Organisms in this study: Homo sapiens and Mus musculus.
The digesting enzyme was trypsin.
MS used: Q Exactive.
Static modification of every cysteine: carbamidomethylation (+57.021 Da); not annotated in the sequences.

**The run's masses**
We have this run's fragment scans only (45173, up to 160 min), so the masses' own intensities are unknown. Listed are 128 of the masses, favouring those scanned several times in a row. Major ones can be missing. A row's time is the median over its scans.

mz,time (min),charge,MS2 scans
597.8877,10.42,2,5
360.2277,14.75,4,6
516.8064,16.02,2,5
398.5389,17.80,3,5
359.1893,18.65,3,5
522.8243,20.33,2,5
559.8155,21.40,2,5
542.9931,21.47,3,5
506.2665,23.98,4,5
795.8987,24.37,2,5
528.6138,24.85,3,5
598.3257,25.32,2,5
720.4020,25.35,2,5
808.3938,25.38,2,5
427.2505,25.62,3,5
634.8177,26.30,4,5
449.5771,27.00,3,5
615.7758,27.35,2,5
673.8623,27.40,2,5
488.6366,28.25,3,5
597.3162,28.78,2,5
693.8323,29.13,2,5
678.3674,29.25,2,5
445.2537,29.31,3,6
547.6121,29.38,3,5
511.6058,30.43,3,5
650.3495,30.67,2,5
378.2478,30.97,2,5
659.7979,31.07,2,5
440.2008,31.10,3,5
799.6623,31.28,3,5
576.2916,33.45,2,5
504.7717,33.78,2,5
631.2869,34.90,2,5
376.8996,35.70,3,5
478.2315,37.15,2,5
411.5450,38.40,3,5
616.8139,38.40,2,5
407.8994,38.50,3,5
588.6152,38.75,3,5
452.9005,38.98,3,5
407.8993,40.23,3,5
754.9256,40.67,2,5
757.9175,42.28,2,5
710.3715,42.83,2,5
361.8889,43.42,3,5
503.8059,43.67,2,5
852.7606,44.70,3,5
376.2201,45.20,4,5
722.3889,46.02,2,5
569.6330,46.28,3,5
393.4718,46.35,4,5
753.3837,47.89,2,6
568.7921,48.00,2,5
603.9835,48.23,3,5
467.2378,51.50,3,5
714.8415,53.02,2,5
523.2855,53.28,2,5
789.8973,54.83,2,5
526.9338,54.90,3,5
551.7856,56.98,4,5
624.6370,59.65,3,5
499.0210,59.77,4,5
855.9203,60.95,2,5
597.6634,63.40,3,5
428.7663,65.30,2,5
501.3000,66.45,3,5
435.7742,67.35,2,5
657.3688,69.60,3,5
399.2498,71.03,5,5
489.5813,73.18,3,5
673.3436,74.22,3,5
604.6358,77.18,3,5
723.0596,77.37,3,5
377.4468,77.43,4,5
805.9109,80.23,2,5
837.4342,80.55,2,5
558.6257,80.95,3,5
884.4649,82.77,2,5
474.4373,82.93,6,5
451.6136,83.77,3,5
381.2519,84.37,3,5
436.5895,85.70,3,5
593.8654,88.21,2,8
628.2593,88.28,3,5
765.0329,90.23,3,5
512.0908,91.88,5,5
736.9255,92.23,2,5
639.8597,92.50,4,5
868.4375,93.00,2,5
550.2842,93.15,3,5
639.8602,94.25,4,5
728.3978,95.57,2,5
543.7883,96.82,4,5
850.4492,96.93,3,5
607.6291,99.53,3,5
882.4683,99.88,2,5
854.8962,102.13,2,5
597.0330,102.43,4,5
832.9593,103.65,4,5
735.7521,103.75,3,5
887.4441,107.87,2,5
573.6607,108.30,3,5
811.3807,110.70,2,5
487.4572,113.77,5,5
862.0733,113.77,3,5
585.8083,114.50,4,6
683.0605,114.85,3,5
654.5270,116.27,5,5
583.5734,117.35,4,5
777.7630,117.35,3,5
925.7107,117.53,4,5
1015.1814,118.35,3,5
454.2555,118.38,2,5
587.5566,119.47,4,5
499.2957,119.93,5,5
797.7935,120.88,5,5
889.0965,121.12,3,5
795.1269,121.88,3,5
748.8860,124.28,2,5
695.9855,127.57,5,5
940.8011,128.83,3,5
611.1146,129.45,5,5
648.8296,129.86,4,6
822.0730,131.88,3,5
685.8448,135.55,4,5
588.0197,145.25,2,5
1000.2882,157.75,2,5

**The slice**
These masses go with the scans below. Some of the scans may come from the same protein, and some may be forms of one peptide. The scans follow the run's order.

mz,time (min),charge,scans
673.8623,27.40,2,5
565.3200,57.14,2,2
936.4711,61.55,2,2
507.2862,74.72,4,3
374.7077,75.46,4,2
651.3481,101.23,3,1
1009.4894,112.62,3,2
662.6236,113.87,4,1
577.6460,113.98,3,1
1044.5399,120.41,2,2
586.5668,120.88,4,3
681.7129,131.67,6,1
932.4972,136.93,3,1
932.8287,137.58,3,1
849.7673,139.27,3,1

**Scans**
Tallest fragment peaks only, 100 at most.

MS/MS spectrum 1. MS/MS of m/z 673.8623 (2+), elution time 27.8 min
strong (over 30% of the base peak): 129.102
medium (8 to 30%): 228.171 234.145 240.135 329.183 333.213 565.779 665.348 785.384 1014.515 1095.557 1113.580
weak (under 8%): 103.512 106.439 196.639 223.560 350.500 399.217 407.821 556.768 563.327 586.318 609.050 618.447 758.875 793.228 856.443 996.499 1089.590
Peak annotations: y2+ (234.145) | b2-H2O+ (240.135) | b3+ (329.183) | y3+ (333.213) | b5+ (586.318) | precursor-NH3++ (665.348) | b9-H2O+ (996.499) | b9+ (1014.515) | y10+ (1089.590) | b10-H2O+ (1095.557) | b10+ (1113.580)
Ranked matches:
  EKAEKEVAEVKS (prob. 90%)

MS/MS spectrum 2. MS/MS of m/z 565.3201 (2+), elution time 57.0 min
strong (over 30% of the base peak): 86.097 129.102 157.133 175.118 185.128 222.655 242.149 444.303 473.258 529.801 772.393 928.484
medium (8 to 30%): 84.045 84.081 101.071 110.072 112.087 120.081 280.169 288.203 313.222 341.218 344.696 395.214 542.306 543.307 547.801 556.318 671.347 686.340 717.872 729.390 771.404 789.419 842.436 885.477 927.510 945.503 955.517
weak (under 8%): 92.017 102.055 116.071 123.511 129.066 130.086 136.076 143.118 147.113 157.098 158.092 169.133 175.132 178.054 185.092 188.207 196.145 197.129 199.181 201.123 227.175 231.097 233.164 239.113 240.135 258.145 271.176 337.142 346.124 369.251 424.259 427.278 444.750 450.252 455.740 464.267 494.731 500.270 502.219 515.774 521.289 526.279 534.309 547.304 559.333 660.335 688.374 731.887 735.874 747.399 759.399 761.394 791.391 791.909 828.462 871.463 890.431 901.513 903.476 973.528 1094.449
Peak annotations: imm E-H2O (84.045) | imm L/I (86.097) | imm E (102.055) | imm R-NH3 (112.087) | internal-GV-CO (129.102) | internal-GV (157.098) | a2+ (157.133) | y1-NH3+ (158.092) | y1+ (175.118) | b2+ (185.128) | internal-VT (201.123) | internal-TE (231.097) | internal-GVT-H2O (240.135) | b3+ (242.149) | internal-GVT (258.145) | y2-NH3+ (271.176) | y2+ (288.203) | a4+ (313.222) | b4+ (341.218) | internal-TED (346.124) | y6++ (395.214) | b5-H2O+ (424.259) | y3-NH3+ (427.278) | y3+ (444.303) | y7++ (444.750) | y8++ (473.258) | y9-NH3++ (521.289) | y9++ (529.801) | y4-NH3+ (542.306) | precursor-H2O++ (556.318) | y4+ (559.333) | y5-NH3+ (671.347) | b7+ (686.340) | y5+ (688.374) | y6-H2O+ (771.404) | y6-NH3+ (772.393) | y6+ (789.419) | b8+ (842.436) | y7-NH3+ (871.463) | y8-NH3+ (928.484) | y8+ (945.503) | b9+ (955.517)
Ranked matches:
  ALGVTEDRLR (prob. 99%)

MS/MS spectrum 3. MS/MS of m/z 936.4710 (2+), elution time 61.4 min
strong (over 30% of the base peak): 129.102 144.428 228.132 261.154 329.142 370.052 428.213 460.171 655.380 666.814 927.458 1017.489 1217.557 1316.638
Peak annotations: y1-H2O+ (129.102) | internal-QV (228.132) | y2+ (261.154) | b3+ (329.142) | b4+ (428.213) | b6+ (655.380) | precursor-H2O++ (927.458) | y9+ (1017.489) | y11+ (1217.557) | y12+ (1316.638)
Ranked matches:
  EAQVKVAEVEGEQVDNK (prob. 90%)

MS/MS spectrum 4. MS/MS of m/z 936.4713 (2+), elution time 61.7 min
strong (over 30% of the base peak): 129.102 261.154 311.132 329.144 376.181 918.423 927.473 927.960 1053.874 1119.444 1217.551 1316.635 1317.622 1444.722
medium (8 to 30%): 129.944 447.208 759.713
The same precursor as scan 3 and at about the same time. Shared peaks include that scan's b3+, y2+, y11+ and y12+.
Peak annotations: y1-H2O+ (129.102) | y2+ (261.154) | b3-H2O+ (311.132) | b3+ (329.144) | y3+ (376.181) | precursor-NH3++ (927.960) | y11+ (1217.551) | y12+ (1316.635) | y13+ (1444.722)
Ranked matches:
  EAQVKVAEVEGEQVDNK (prob. 90%)

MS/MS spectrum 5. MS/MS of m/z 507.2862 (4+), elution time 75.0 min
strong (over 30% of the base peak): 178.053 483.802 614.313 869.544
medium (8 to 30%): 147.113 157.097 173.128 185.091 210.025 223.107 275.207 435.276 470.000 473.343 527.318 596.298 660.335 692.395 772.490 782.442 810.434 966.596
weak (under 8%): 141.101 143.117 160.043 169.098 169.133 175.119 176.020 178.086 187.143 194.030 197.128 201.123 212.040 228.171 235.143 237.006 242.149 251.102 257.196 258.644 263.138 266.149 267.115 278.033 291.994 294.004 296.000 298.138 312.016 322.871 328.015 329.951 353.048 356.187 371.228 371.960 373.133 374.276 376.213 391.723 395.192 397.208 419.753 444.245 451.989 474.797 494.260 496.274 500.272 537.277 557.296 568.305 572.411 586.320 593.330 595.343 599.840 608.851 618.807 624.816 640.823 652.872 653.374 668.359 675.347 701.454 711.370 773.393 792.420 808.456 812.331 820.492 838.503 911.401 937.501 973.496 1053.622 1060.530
Peak annotations: internal-PA-CO (141.101) | y1+ (147.113) | internal-SP-CO (157.097) | internal-PA (169.098) | internal-PV-CO (169.133) | internal-SP (185.091) | internal-PV (197.128) | internal-YS-CO (223.107) | internal-VK (228.171) | internal-VY-CO (235.143) | internal-YS (251.102) | y2-H2O+ (257.196) | internal-VY (263.138) | internal-PPA (266.149) | y2+ (275.207) | internal-PAE (298.138) | y9+++ (322.871) | b7++ (356.187) | b3+ (371.228) | internal-EEGG (373.133) | y3+ (374.276) | internal-PPAE (395.192) | b8-NH3++ (397.208) | y8++ (435.276) | y4+ (473.343) | y9-H2O++ (474.797) | y9++ (483.802) | internal-PPAEV (494.260) | internal-PAEVV (496.274) | b4+ (500.272) | y10++ (527.318) | b5+ (557.296) | y5+ (572.411) | a6+ (586.320) | internal-PPAEVV (593.330) | internal-PAEVVV (595.343) | b6-H2O+ (596.298) | y11-H2O++ (599.840) | y11++ (608.851) | b6+ (614.313) | y6+ (701.454) | b7+ (711.370) | y7+ (772.490) | a8+ (782.442) | b8-H2O+ (792.420) | b8+ (810.434) | y8+ (869.544) | y9+ (966.596) | b9+ (973.496) | y10+ (1053.622) | b10+ (1060.530)
Ranked matches:
  KLEEGGPVYSPPAEVVVKK (prob. 99%)

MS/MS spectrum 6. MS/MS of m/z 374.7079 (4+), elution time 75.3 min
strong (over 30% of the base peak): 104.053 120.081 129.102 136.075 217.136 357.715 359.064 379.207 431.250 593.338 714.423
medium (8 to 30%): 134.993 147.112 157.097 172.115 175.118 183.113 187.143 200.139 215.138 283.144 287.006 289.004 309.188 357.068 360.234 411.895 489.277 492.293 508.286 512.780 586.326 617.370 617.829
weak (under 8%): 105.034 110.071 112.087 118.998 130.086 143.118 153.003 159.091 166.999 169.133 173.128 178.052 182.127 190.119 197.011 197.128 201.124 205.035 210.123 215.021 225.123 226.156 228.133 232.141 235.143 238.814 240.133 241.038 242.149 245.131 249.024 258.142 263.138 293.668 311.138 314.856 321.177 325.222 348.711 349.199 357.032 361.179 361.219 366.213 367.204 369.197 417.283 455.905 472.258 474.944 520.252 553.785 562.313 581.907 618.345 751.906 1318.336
Peak annotations: imm M (104.053) | imm R-NH3 (112.087) | imm F (120.081) | y1-H2O+ (129.102) | y1-NH3+ (130.086) | imm Y (136.075) | y1+ (147.112) | internal-QV-CO (200.139) | a2+ (217.136) | internal-PK (226.156) | internal-QV (228.133) | internal-VY-CO (235.143) | y6+++ (238.814) | internal-KE-H2O (240.133) | internal-IQ (242.149) | b2+ (245.131) | internal-KE (258.142) | internal-VY (263.138) | internal-YF-CO (283.144) | y5++ (309.188) | internal-YF (311.138) | y6-H2O++ (348.711) | y6-NH3++ (349.199) | y6++ (357.715) | y3+ (360.234) | y7++ (431.250) | b4+ (472.258) | y4+ (489.277) | y8++ (512.780) | y9++ (562.313) | y5+ (617.370) | y10-NH3++ (617.829) | y6+ (714.423)
Ranked matches:
  MIQVYFPKEGRK (prob. 99%)

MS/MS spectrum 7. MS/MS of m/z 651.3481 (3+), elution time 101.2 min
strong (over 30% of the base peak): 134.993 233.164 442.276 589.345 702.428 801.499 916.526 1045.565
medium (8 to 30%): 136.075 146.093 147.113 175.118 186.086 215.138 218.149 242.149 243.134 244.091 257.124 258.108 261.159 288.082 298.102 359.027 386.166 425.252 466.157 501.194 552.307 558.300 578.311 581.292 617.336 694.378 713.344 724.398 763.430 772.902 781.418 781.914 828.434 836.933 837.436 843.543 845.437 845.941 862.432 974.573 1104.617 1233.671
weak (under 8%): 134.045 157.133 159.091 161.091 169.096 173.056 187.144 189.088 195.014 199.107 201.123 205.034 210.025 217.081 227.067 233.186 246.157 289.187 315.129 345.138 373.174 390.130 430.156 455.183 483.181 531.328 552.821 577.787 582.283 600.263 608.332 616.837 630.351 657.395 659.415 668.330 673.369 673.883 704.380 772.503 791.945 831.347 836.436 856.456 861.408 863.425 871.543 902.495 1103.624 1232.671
Peak annotations: y1+ (147.113) | y2-NH3+ (201.123) | y2+ (218.149) | a2+ (233.164) | b2+ (261.159) | y3+ (289.187) | b3-NH3+ (373.174) | internal-EEM (390.130) | internal-KNKA (442.276) | y5+ (531.328) | y10++ (552.307) | y11-NH3++ (608.332) | y11++ (616.837) | y11++ 13C (617.336) | y6+ (659.415) | y12++ (673.369) | y7+ (772.503) | y14-NH3++ (772.902) | y14++ (781.418) | y14++ 13C (781.914) | y15-H2O++ (836.933) | y15-NH3++ (837.436) | y8+ (843.543) | y15++ (845.941) | y16++ (902.495) | y9+ (974.573) | y10+ (1103.624) | y11+ (1232.671) | y11+ 13C (1233.671)
Ranked matches:
  FLQ(+0.98)DTIEEMALKNKAAK with an M+1 precursor (prob. 80%)
  FLQDTIEEMALKNKAAK with an M+2 precursor (prob. 10%)

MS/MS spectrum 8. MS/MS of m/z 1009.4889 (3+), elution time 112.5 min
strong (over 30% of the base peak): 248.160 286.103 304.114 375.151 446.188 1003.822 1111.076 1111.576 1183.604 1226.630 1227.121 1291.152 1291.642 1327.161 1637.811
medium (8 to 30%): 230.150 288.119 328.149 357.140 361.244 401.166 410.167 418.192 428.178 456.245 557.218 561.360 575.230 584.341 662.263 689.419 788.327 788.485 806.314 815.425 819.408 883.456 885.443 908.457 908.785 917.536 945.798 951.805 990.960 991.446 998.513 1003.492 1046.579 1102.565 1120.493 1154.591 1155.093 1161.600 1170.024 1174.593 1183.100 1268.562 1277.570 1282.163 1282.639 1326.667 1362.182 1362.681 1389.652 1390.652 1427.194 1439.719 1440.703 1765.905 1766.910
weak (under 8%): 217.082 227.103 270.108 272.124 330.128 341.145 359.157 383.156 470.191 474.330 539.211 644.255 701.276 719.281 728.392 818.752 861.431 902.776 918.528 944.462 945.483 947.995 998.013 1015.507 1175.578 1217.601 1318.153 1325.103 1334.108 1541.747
Peak annotations: internal-SE (217.082) | internal-PE (227.103) | y2-H2O+ (230.150) | y2+ (248.160) | internal-SEA-H2O (270.108) | internal-EAA (272.124) | b3-H2O+ (286.103) | internal-SEA (288.119) | b3+ (304.114) | internal-PET (328.149) | b4-H2O+ (357.140) | internal-SEAA (359.157) | y3+ (361.244) | b4+ (375.151) | internal-EAAE (401.166) | a5+ (418.192) | b5-H2O+ (428.178) | b5+ (446.188) | internal-PETK (456.245) | y4+ (474.330) | b6-H2O+ (557.218) | y5+ (561.360) | b6+ (575.230) | internal-PETKK (584.341) | b7-H2O+ (644.255) | b7+ (662.263) | y6+ (689.419) | b8-H2O+ (701.276) | b8+ (719.281) | y7+ (788.485) | b9+ (806.314) | y14++ (819.408) | y15++ (883.456) | y25+++ (908.457) | y25+++ 13C (908.785) | y8+ (917.536) | precursor-H2O+++ (1003.492) | precursor-NH3+++ (1003.822) | y9+ (1046.579) | y19-NH3++ (1102.565) | y19++ (1111.076) | y19++ 13C (1111.576) | y20++ (1154.591) | y20++ 13C (1155.093) | y10+ (1161.600) | y21-NH3++ (1174.593) | y21++ (1183.100) | y21++ 13C (1183.604) | y22-H2O++ (1217.601) | y22++ (1226.630) | y22++ 13C (1227.121) | b24-NH3++ (1268.562) | y24-NH3++ (1318.153) | b25-NH3++ (1325.103) | y24++ (1326.667) | y24++ 13C (1327.161) | y25++ (1362.182) | y25++ 13C (1362.681) | b14+ (1389.652) | b14+ 13C (1390.652) | y12+ (1439.719) | y14+ (1637.811) | y15+ (1765.905) | y15+ 13C (1766.910)
Ranked matches:
  SSEAAESGSPETKKPTFMDEEVQSILTK (prob. 99%)

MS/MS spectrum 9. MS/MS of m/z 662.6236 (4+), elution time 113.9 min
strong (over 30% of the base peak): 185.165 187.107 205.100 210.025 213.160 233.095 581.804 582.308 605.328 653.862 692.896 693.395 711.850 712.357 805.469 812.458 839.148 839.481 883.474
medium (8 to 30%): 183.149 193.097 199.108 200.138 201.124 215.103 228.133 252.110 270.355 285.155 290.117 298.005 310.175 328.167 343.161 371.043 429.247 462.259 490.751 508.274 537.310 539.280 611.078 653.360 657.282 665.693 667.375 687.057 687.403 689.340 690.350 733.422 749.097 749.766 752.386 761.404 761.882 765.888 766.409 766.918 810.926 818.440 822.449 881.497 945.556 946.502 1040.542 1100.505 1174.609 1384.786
Peak annotations: a2+ (205.100) | b2+ (233.095) | internal-GLN (285.155) | b3+ (290.117) | y2+ (310.175) | y12+++ (462.259) | y4+ (508.274) | internal-PAIQE (539.280) | y5+ (605.328) | y12++ (692.896) | y12++ 13C (693.395) | y6+ (733.422) | y21+++ (805.469) | y22+++ (839.148) | y22+++ 13C (839.481) | y12+ (1384.786)
Ranked matches:
  MTGLNLQKTFKPAIQELKPPTYK with an M+1 precursor (prob. 90%)

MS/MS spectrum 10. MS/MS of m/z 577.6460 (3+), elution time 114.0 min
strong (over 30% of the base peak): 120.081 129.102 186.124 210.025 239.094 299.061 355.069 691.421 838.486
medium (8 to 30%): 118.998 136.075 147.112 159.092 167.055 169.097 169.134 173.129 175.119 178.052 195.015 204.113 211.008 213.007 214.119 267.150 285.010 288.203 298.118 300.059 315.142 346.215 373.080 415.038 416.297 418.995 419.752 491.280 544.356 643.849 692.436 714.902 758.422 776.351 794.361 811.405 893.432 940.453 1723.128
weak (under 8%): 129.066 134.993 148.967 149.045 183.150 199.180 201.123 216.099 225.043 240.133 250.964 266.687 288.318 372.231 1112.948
Peak annotations: imm F (120.081) | y1+ (175.119) | b5-H2O++ (214.119) | b3+ (216.099) | y2+ (288.203) | y5++ (346.215) | y3+ (416.297) | y6++ (419.752) | y4+ (544.356) | y10++ (643.849) | y5+ (691.421) | y12++ (758.422) | b8-H2O+ (776.351) | b8+ (794.361) | y6+ (838.486) | b9+ (893.432)
Ranked matches:
  GSATKDFSVFFQKIR (prob. 99%)

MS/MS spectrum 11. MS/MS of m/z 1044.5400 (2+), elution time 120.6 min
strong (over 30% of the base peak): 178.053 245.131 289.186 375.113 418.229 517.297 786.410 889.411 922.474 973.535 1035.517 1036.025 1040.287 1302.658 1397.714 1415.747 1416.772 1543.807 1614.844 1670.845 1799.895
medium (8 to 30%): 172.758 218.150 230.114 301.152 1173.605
Peak annotations: y2+ (218.150) | internal-TQ (230.114) | b2+ (245.131) | y3+ (289.186) | internal-TQA (301.152) | y4+ (418.229) | y5+ (517.297) | b7+ (786.410) | y17++ (922.474) | y9+ (973.535) | precursor-NH3++ (1036.025) | y12+ (1302.658) | y13+ (1415.747) | y14+ (1543.807) | y15+ (1614.844) | b15+ (1670.845) | b16+ (1799.895)
Ranked matches:
  LMTQAQLEEATRQAVEAAK (prob. 99%)

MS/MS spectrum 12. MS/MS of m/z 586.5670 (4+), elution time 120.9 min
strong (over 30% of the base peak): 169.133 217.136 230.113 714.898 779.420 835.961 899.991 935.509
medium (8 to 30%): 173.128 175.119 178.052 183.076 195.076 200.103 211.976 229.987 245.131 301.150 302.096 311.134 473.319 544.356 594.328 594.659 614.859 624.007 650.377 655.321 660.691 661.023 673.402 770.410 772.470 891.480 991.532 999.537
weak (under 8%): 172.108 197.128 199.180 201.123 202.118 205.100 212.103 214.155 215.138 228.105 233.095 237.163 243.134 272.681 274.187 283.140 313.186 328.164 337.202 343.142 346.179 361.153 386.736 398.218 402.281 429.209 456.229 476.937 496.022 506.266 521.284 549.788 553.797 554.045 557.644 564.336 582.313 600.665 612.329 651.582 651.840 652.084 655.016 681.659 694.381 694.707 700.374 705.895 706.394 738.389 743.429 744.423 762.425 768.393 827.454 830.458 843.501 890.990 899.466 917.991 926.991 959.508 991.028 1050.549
Against scan 11, this peptide measures about 255.17 Da heavier. The peaks in common include scan 11's b2+. Shifted by that mass: scan 11's y2+ to 473.319 (y4+ here), y3+ to 544.356 (y5+ here), y4+ to 673.402 (y6+ here), y5+ to 772.470 (y7+ here).
Peak annotations: internal-QA-CO (172.108) | y1+ (175.119) | internal-QA (200.103) | internal-TQ-CO (202.118) | internal-MT-CO (205.100) | internal-TQ-H2O (212.103) | internal-LE-CO (215.138) | a2+ (217.136) | internal-TQ (230.113) | internal-MT (233.095) | y4++ (237.163) | internal-LE (243.134) | b2+ (245.131) | y5++ (272.681) | y2+ (274.187) | internal-TQA-H2O (283.140) | internal-TQA (301.150) | internal-AQL (313.186) | internal-QAQ (328.164) | y6++ (337.202) | internal-MTQ-H2O (343.142) | b3+ (346.179) | internal-MTQ (361.153) | y7++ (386.736) | y3+ (402.281) | internal-TQAQ (429.209) | b4-H2O+ (456.229) | y4+ (473.319) | y13+++ (476.937) | y5+ (544.356) | y15+++ (557.644) | y10++ (564.336) | precursor-NH3++++ (582.313) | y11++ (614.859) | y17+++ (624.007) | y12++ (650.377) | b6-H2O+ (655.321) | y6+ (673.402) | y19+++ (700.374) | y13-H2O++ (705.895) | y13-H2O++ 13C (706.394) | y13++ (714.898) | y14-H2O++ (770.410) | y7+ (772.470) | y14++ (779.420) | y15-NH3++ (827.454) | y15++ (835.961) | y8+ (843.501) | y16-H2O++ (890.990) | y16-NH3++ (891.480) | y16++ (899.991) | y17-NH3++ (926.991) | y17++ (935.509) | y18-NH3++ (991.028) | y18-NH3++ 13C (991.532) | y18++ (999.537)
Ranked matches:
  LMTQAQLEEATRQAVEAAKVR (prob. 99%)

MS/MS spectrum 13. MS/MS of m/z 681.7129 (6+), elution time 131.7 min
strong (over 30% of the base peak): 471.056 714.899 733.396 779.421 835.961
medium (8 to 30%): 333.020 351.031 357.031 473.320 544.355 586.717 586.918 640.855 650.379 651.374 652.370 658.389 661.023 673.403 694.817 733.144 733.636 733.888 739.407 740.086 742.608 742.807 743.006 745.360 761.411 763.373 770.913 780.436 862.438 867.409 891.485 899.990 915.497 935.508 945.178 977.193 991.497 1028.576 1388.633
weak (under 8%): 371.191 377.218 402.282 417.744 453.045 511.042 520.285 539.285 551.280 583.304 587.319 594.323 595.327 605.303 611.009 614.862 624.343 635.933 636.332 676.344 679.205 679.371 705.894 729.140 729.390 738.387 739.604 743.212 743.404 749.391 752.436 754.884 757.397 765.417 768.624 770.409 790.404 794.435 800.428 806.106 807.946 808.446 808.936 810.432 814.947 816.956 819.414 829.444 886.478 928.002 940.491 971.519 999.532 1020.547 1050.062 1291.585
Against scan 12, this peptide measures about 1741.99 Da heavier. Recurring here: that scan's y11++, y12++, y13++, y14++, y15++, y16++, y17++ and y18++.
Peak annotations: internal-IQE (371.191) | b3+ (377.218) | y3+ (402.282) | y4+ (473.320) | internal-PAIQE (539.285) | y5+ (544.355) | internal-PPTYK (587.319) | y11++ (614.862) | y12++ (650.379) | internal-PAIQEL (652.370) | b6+ (658.389) | y6+ (673.403) | y13-H2O++ (705.894) | y13++ (714.899) | b19+++ (739.407) | y14-H2O++ (770.409) | y14-NH3++ (770.913) | y14++ (779.421) | b14++ (807.946) | b14++ 13C (808.446) | y15++ (835.961) | b23+++ (886.478) | y16-NH3++ (891.485) | y16++ (899.990) | b8+ (915.497) | y17++ (935.508) | y26+++ (977.193) | y18++ (999.532) | b9+ (1028.576) | y19++ (1050.062)
Ranked matches:
  TFKPAIQELKPPTYKLMTQAQLEEATRQAVEAAKVR (prob. 99%)

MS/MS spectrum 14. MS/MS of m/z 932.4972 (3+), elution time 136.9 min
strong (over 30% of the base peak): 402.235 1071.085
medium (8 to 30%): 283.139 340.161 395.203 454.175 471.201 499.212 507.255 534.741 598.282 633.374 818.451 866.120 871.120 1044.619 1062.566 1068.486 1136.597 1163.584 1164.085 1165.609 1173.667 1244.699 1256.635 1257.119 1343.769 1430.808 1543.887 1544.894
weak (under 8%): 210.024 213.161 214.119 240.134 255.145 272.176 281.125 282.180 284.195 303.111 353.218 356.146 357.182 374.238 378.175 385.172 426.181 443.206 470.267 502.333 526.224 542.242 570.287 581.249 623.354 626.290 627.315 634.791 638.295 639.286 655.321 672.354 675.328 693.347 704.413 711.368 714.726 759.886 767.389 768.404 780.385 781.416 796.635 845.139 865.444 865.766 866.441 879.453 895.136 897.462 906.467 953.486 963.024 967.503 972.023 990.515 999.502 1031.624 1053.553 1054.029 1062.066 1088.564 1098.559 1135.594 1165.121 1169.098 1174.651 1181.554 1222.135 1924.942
Peak annotations: internal-APA (240.134) | b3+ (282.180) | internal-PAN (283.139) | internal-NGM (303.111) | internal-PANG (340.161) | b4+ (353.218) | y3+ (374.238) | internal-PTGE (385.172) | internal-PANGM (471.201) | internal-PTGEN (499.212) | y4+ (502.333) | b6-NH3+ (507.255) | internal-PTGENV (598.282) | y5+ (633.374) | b7-NH3+ (638.295) | b7+ (655.321) | y6+ (704.413) | y7+ (818.451) | y25+++ (871.120) | y18-H2O++ (963.024) | y18++ (972.023) | y9+ (1044.619) | y20-H2O++ (1062.066) | y20-NH3++ (1062.566) | y20++ (1071.085) | y21++ (1136.597) | y22++ (1165.121) | y10+ (1173.667) | y23++ (1222.135) | y11+ (1244.699) | y12+ (1343.769) | y13+ (1430.808) | y14+ (1543.887) | y14+ 13C (1544.894)
Ranked matches:
  LAPANGMPTGENVISVAELINAMKQVK (prob. 99%)

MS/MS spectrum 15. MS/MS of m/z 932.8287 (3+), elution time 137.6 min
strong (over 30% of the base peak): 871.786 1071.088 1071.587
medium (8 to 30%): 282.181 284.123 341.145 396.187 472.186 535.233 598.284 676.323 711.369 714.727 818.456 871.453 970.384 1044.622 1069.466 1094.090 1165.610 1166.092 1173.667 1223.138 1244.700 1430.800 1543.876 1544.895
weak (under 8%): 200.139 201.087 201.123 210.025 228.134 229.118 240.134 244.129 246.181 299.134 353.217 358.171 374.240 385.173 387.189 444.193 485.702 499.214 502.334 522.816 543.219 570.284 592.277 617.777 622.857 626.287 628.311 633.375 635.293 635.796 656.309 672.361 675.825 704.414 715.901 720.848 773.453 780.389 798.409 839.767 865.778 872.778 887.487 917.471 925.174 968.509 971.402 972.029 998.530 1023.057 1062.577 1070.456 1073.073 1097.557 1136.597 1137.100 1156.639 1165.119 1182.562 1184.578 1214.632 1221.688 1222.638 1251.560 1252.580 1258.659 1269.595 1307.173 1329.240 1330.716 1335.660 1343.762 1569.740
Compared with scan 14, this peptide measures about 0.99 Da heavier. The peaks in common include scan 14's y11+, y12+, y13+, y14+, y18++, y20++, y21++ and y22++. Shifted by that mass, divided by the ion's charge: that scan's b7+ to 656.309, y23++ to 1222.638, y25+++ to 871.453.
Peak annotations: internal-APA (240.134) | y2+ (246.181) | b3+ (282.181) | internal-PAN(+0.98) (284.123) | internal-PAN(+0.98)G (341.145) | b4+ (353.217) | y3+ (374.240) | internal-PTGE (385.173) | internal-SVAE (387.189) | internal-PAN(+0.98)GM (472.186) | internal-PTGEN (499.214) | y4+ (502.334) | y9++ (522.816) | internal-PTGENV (598.284) | y11++ (622.857) | a7+ (628.311) | y5+ (633.375) | b7+ (656.309) | y6+ (704.414) | y13++ (715.901) | y7+ (818.456) | y25+++ (871.453) | y25+++ 13C (871.786) | y18++ (972.029) | y9+ (1044.622) | y20-NH3++ (1062.577) | y20++ (1071.088) | y20++ 13C (1071.587) | y21++ (1136.597) | y21++ 13C (1137.100) | y10-NH3+ (1156.639) | y22++ (1165.119) | y10+ (1173.667) | y23++ (1222.638) | y11+ (1244.700) | y12+ (1343.762) | y13+ (1430.800) | y14+ (1543.876)
Ranked matches:
  LAPAN(+0.98)GMPTGENVISVAELINAMKQVK (prob. 95%)

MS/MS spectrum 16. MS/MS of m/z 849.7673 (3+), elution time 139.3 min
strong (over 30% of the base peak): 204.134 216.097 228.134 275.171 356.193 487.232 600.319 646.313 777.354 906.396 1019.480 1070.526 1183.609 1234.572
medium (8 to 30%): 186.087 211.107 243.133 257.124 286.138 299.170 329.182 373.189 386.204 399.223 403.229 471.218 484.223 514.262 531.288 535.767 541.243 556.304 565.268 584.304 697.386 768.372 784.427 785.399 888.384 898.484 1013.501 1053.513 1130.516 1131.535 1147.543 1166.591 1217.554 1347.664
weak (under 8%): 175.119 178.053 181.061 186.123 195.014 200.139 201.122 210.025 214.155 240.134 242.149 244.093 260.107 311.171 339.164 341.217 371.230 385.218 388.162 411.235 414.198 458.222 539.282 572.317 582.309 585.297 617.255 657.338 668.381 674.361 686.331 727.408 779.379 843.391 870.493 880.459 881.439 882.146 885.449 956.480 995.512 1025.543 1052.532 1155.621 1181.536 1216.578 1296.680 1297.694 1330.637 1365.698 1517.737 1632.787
Peak annotations: internal-GQ (186.087) | y2-H2O+ (186.123) | a2+ (200.139) | internal-IS (201.122) | y2+ (204.134) | b2-NH3+ (211.107) | internal-QI-CO (214.155) | internal-SQ (216.097) | b2+ (228.134) | internal-QI (242.149) | internal-LE (243.133) | internal-DQ (244.093) | internal-QQ (257.124) | y3+ (275.171) | internal-IDG (286.138) | internal-IGQ (299.170) | internal-ISQ-H2O (311.171) | internal-ISQ (329.182) | b3-NH3+ (339.164) | b3+ (356.193) | internal-GLIS (371.230) | y4-H2O+ (385.218) | y4-NH3+ (386.204) | internal-IDGL (399.223) | y4+ (403.229) | internal-GQID (414.198) | internal-SQLE (458.222) | y5-NH3+ (514.262) | y5+ (531.288) | y10-H2O++ (565.268) | y6+ (646.313) | y7+ (777.354) | y8-H2O+ (888.384) | y8+ (906.396) | y9+ (1019.480) | y10-NH3+ (1130.516) | y10+ (1147.543) | y11-NH3+ (1217.554) | y11+ (1234.572) | y12-NH3+ (1330.637) | y12+ (1347.664) | y15+ (1632.787)
Ranked matches:
  VQQM(+15.99)IGQIDGLISQLEMDQQAGK with an M+1 precursor (prob. 85%)

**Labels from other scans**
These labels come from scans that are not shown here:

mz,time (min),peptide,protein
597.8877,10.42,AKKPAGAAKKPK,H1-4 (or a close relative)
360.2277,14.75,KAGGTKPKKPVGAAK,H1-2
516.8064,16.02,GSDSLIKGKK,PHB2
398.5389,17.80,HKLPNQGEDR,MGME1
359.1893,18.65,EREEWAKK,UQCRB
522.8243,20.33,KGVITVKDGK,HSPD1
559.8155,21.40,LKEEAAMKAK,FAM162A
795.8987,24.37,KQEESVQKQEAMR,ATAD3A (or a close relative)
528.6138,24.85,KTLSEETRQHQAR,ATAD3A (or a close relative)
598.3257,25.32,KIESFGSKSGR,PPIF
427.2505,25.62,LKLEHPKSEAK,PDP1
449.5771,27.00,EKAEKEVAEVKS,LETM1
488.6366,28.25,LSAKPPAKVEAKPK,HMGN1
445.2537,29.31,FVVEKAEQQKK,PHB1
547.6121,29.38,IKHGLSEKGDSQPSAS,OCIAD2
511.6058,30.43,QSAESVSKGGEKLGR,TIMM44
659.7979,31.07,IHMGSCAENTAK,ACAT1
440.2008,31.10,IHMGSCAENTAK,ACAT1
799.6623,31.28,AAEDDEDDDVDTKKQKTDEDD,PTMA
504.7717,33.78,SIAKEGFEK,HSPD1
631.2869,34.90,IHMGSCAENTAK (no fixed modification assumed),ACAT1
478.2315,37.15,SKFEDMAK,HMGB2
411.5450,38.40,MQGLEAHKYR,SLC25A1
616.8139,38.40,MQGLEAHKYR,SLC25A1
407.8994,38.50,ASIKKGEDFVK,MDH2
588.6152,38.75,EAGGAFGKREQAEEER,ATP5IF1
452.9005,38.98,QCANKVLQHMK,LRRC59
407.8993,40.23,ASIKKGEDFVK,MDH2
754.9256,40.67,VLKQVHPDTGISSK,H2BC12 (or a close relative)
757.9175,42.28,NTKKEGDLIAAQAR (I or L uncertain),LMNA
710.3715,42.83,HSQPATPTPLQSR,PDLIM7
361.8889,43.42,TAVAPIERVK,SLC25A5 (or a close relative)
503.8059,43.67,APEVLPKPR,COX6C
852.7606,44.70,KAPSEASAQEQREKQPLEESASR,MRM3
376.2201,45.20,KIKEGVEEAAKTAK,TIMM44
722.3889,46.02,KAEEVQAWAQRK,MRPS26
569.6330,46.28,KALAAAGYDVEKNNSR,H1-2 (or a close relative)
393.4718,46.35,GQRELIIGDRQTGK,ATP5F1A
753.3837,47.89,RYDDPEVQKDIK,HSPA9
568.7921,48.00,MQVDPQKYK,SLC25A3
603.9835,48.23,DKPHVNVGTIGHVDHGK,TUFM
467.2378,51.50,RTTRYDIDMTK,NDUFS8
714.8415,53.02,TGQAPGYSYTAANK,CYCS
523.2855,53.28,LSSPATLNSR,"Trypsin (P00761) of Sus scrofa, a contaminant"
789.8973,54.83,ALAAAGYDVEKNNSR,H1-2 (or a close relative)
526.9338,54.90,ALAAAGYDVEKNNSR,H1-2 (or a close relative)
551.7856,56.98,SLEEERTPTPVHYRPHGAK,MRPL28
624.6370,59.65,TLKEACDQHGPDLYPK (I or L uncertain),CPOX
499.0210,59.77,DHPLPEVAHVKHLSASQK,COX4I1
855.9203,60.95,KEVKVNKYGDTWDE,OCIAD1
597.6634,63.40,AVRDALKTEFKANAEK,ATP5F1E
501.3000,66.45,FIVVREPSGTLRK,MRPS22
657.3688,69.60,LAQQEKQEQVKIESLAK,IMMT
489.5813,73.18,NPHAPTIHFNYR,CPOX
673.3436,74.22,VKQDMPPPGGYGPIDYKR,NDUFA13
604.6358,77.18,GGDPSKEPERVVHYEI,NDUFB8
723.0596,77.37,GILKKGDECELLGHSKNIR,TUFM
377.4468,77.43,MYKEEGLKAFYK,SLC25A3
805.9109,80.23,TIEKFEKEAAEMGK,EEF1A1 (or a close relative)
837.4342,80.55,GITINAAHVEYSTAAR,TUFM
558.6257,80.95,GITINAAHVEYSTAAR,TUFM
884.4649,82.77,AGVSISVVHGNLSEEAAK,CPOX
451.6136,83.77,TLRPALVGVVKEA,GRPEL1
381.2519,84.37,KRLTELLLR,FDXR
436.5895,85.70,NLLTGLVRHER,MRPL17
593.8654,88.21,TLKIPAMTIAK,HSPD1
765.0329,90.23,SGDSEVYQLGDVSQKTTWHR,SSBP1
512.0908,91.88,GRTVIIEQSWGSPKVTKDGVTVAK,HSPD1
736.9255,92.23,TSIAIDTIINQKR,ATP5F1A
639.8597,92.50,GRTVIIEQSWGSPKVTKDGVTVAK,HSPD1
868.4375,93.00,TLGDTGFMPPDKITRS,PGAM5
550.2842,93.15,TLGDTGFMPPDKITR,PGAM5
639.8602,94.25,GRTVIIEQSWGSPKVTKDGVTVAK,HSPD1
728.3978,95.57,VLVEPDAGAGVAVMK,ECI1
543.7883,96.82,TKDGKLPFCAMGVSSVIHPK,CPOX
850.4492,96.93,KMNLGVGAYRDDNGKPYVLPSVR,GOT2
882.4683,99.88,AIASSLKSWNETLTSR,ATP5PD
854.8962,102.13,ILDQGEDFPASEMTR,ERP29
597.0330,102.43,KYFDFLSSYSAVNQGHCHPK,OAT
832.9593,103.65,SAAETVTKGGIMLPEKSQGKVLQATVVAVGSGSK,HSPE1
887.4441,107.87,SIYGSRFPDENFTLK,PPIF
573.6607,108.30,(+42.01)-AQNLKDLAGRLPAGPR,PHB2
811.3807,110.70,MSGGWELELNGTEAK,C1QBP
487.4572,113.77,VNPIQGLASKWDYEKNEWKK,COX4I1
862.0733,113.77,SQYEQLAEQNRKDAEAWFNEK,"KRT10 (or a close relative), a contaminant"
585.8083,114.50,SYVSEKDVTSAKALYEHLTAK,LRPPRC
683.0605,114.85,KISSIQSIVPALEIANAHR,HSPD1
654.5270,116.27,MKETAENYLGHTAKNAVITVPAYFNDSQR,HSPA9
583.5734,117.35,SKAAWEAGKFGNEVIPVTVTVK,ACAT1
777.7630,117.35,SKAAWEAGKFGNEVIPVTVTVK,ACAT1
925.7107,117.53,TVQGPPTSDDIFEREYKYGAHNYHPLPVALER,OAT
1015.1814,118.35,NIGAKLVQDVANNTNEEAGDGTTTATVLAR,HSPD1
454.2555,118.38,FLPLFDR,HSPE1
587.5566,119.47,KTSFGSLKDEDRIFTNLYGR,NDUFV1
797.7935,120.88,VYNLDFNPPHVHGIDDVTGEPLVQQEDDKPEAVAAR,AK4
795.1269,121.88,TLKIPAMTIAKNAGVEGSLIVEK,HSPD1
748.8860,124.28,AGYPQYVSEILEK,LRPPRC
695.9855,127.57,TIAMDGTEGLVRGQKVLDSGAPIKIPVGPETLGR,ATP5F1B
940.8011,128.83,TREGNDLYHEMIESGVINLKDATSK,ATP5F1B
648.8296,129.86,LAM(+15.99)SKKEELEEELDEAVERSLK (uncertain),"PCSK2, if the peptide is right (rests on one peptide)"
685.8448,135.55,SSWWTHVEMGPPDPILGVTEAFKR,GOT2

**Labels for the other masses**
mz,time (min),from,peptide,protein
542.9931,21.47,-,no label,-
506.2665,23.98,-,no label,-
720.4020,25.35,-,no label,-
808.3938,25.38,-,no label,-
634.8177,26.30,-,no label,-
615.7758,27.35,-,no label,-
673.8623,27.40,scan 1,EKAEKEVAEVKS,LETM1
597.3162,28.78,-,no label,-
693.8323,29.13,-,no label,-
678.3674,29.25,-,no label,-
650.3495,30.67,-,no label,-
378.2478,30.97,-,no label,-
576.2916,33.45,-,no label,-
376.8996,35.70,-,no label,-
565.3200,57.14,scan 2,ALGVTEDRLR,LETM1
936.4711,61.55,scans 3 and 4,EAQVKVAEVEGEQVDNK,LETM1
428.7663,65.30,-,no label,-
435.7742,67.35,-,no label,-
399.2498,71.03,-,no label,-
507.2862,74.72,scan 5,KLEEGGPVYSPPAEVVVKK,LETM1
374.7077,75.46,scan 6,MIQVYFPKEGRK,MRPS22
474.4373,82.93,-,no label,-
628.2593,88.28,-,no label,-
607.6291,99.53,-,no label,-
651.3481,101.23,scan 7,FLQ(+0.98)DTIEEMALKNKAAK with an M+1 precursor (uncertain),LETM1
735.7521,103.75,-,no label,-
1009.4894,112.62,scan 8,SSEAAESGSPETKKPTFMDEEVQSILTK,MRPS22
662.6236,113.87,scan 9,MTGLNLQKTFKPAIQELKPPTYK with an M+1 precursor,MRPS22
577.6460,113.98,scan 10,GSATKDFSVFFQKIR,LETM1
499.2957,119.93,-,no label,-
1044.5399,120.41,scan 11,LMTQAQLEEATRQAVEAAK,MRPS22
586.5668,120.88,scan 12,LMTQAQLEEATRQAVEAAKVR,MRPS22
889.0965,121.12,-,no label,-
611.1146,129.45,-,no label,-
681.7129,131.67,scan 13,TFKPAIQELKPPTYKLMTQAQLEEATRQAVEAAKVR,MRPS22
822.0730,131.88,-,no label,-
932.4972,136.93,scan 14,LAPANGMPTGENVISVAELINAMKQVK,LETM1
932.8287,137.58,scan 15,LAPAN(+0.98)GMPTGENVISVAELINAMKQVK,LETM1
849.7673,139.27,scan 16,VQQM(+15.99)IGQIDGLISQLEMDQQAGK with an M+1 precursor,LETM1
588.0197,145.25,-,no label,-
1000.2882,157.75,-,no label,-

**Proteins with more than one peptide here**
- Scans 1, 2, 3, 4, 5, 7, 10, 14, 15 and 16: 8 peptides of Mitochondrial proton/calcium exchanger protein (LETM1, O95202). These scans cover residues 133-151, 263-294, 386-395, 447-463, 612-661 and 728-739 of its 739 residues.
- Scans 6, 8, 9, 11, 12 and 13: 6 peptides of Small ribosomal subunit protein mS22 (MRPS22, P82650). These scans cover residues 54-125 and 192-203 of its 360 residues.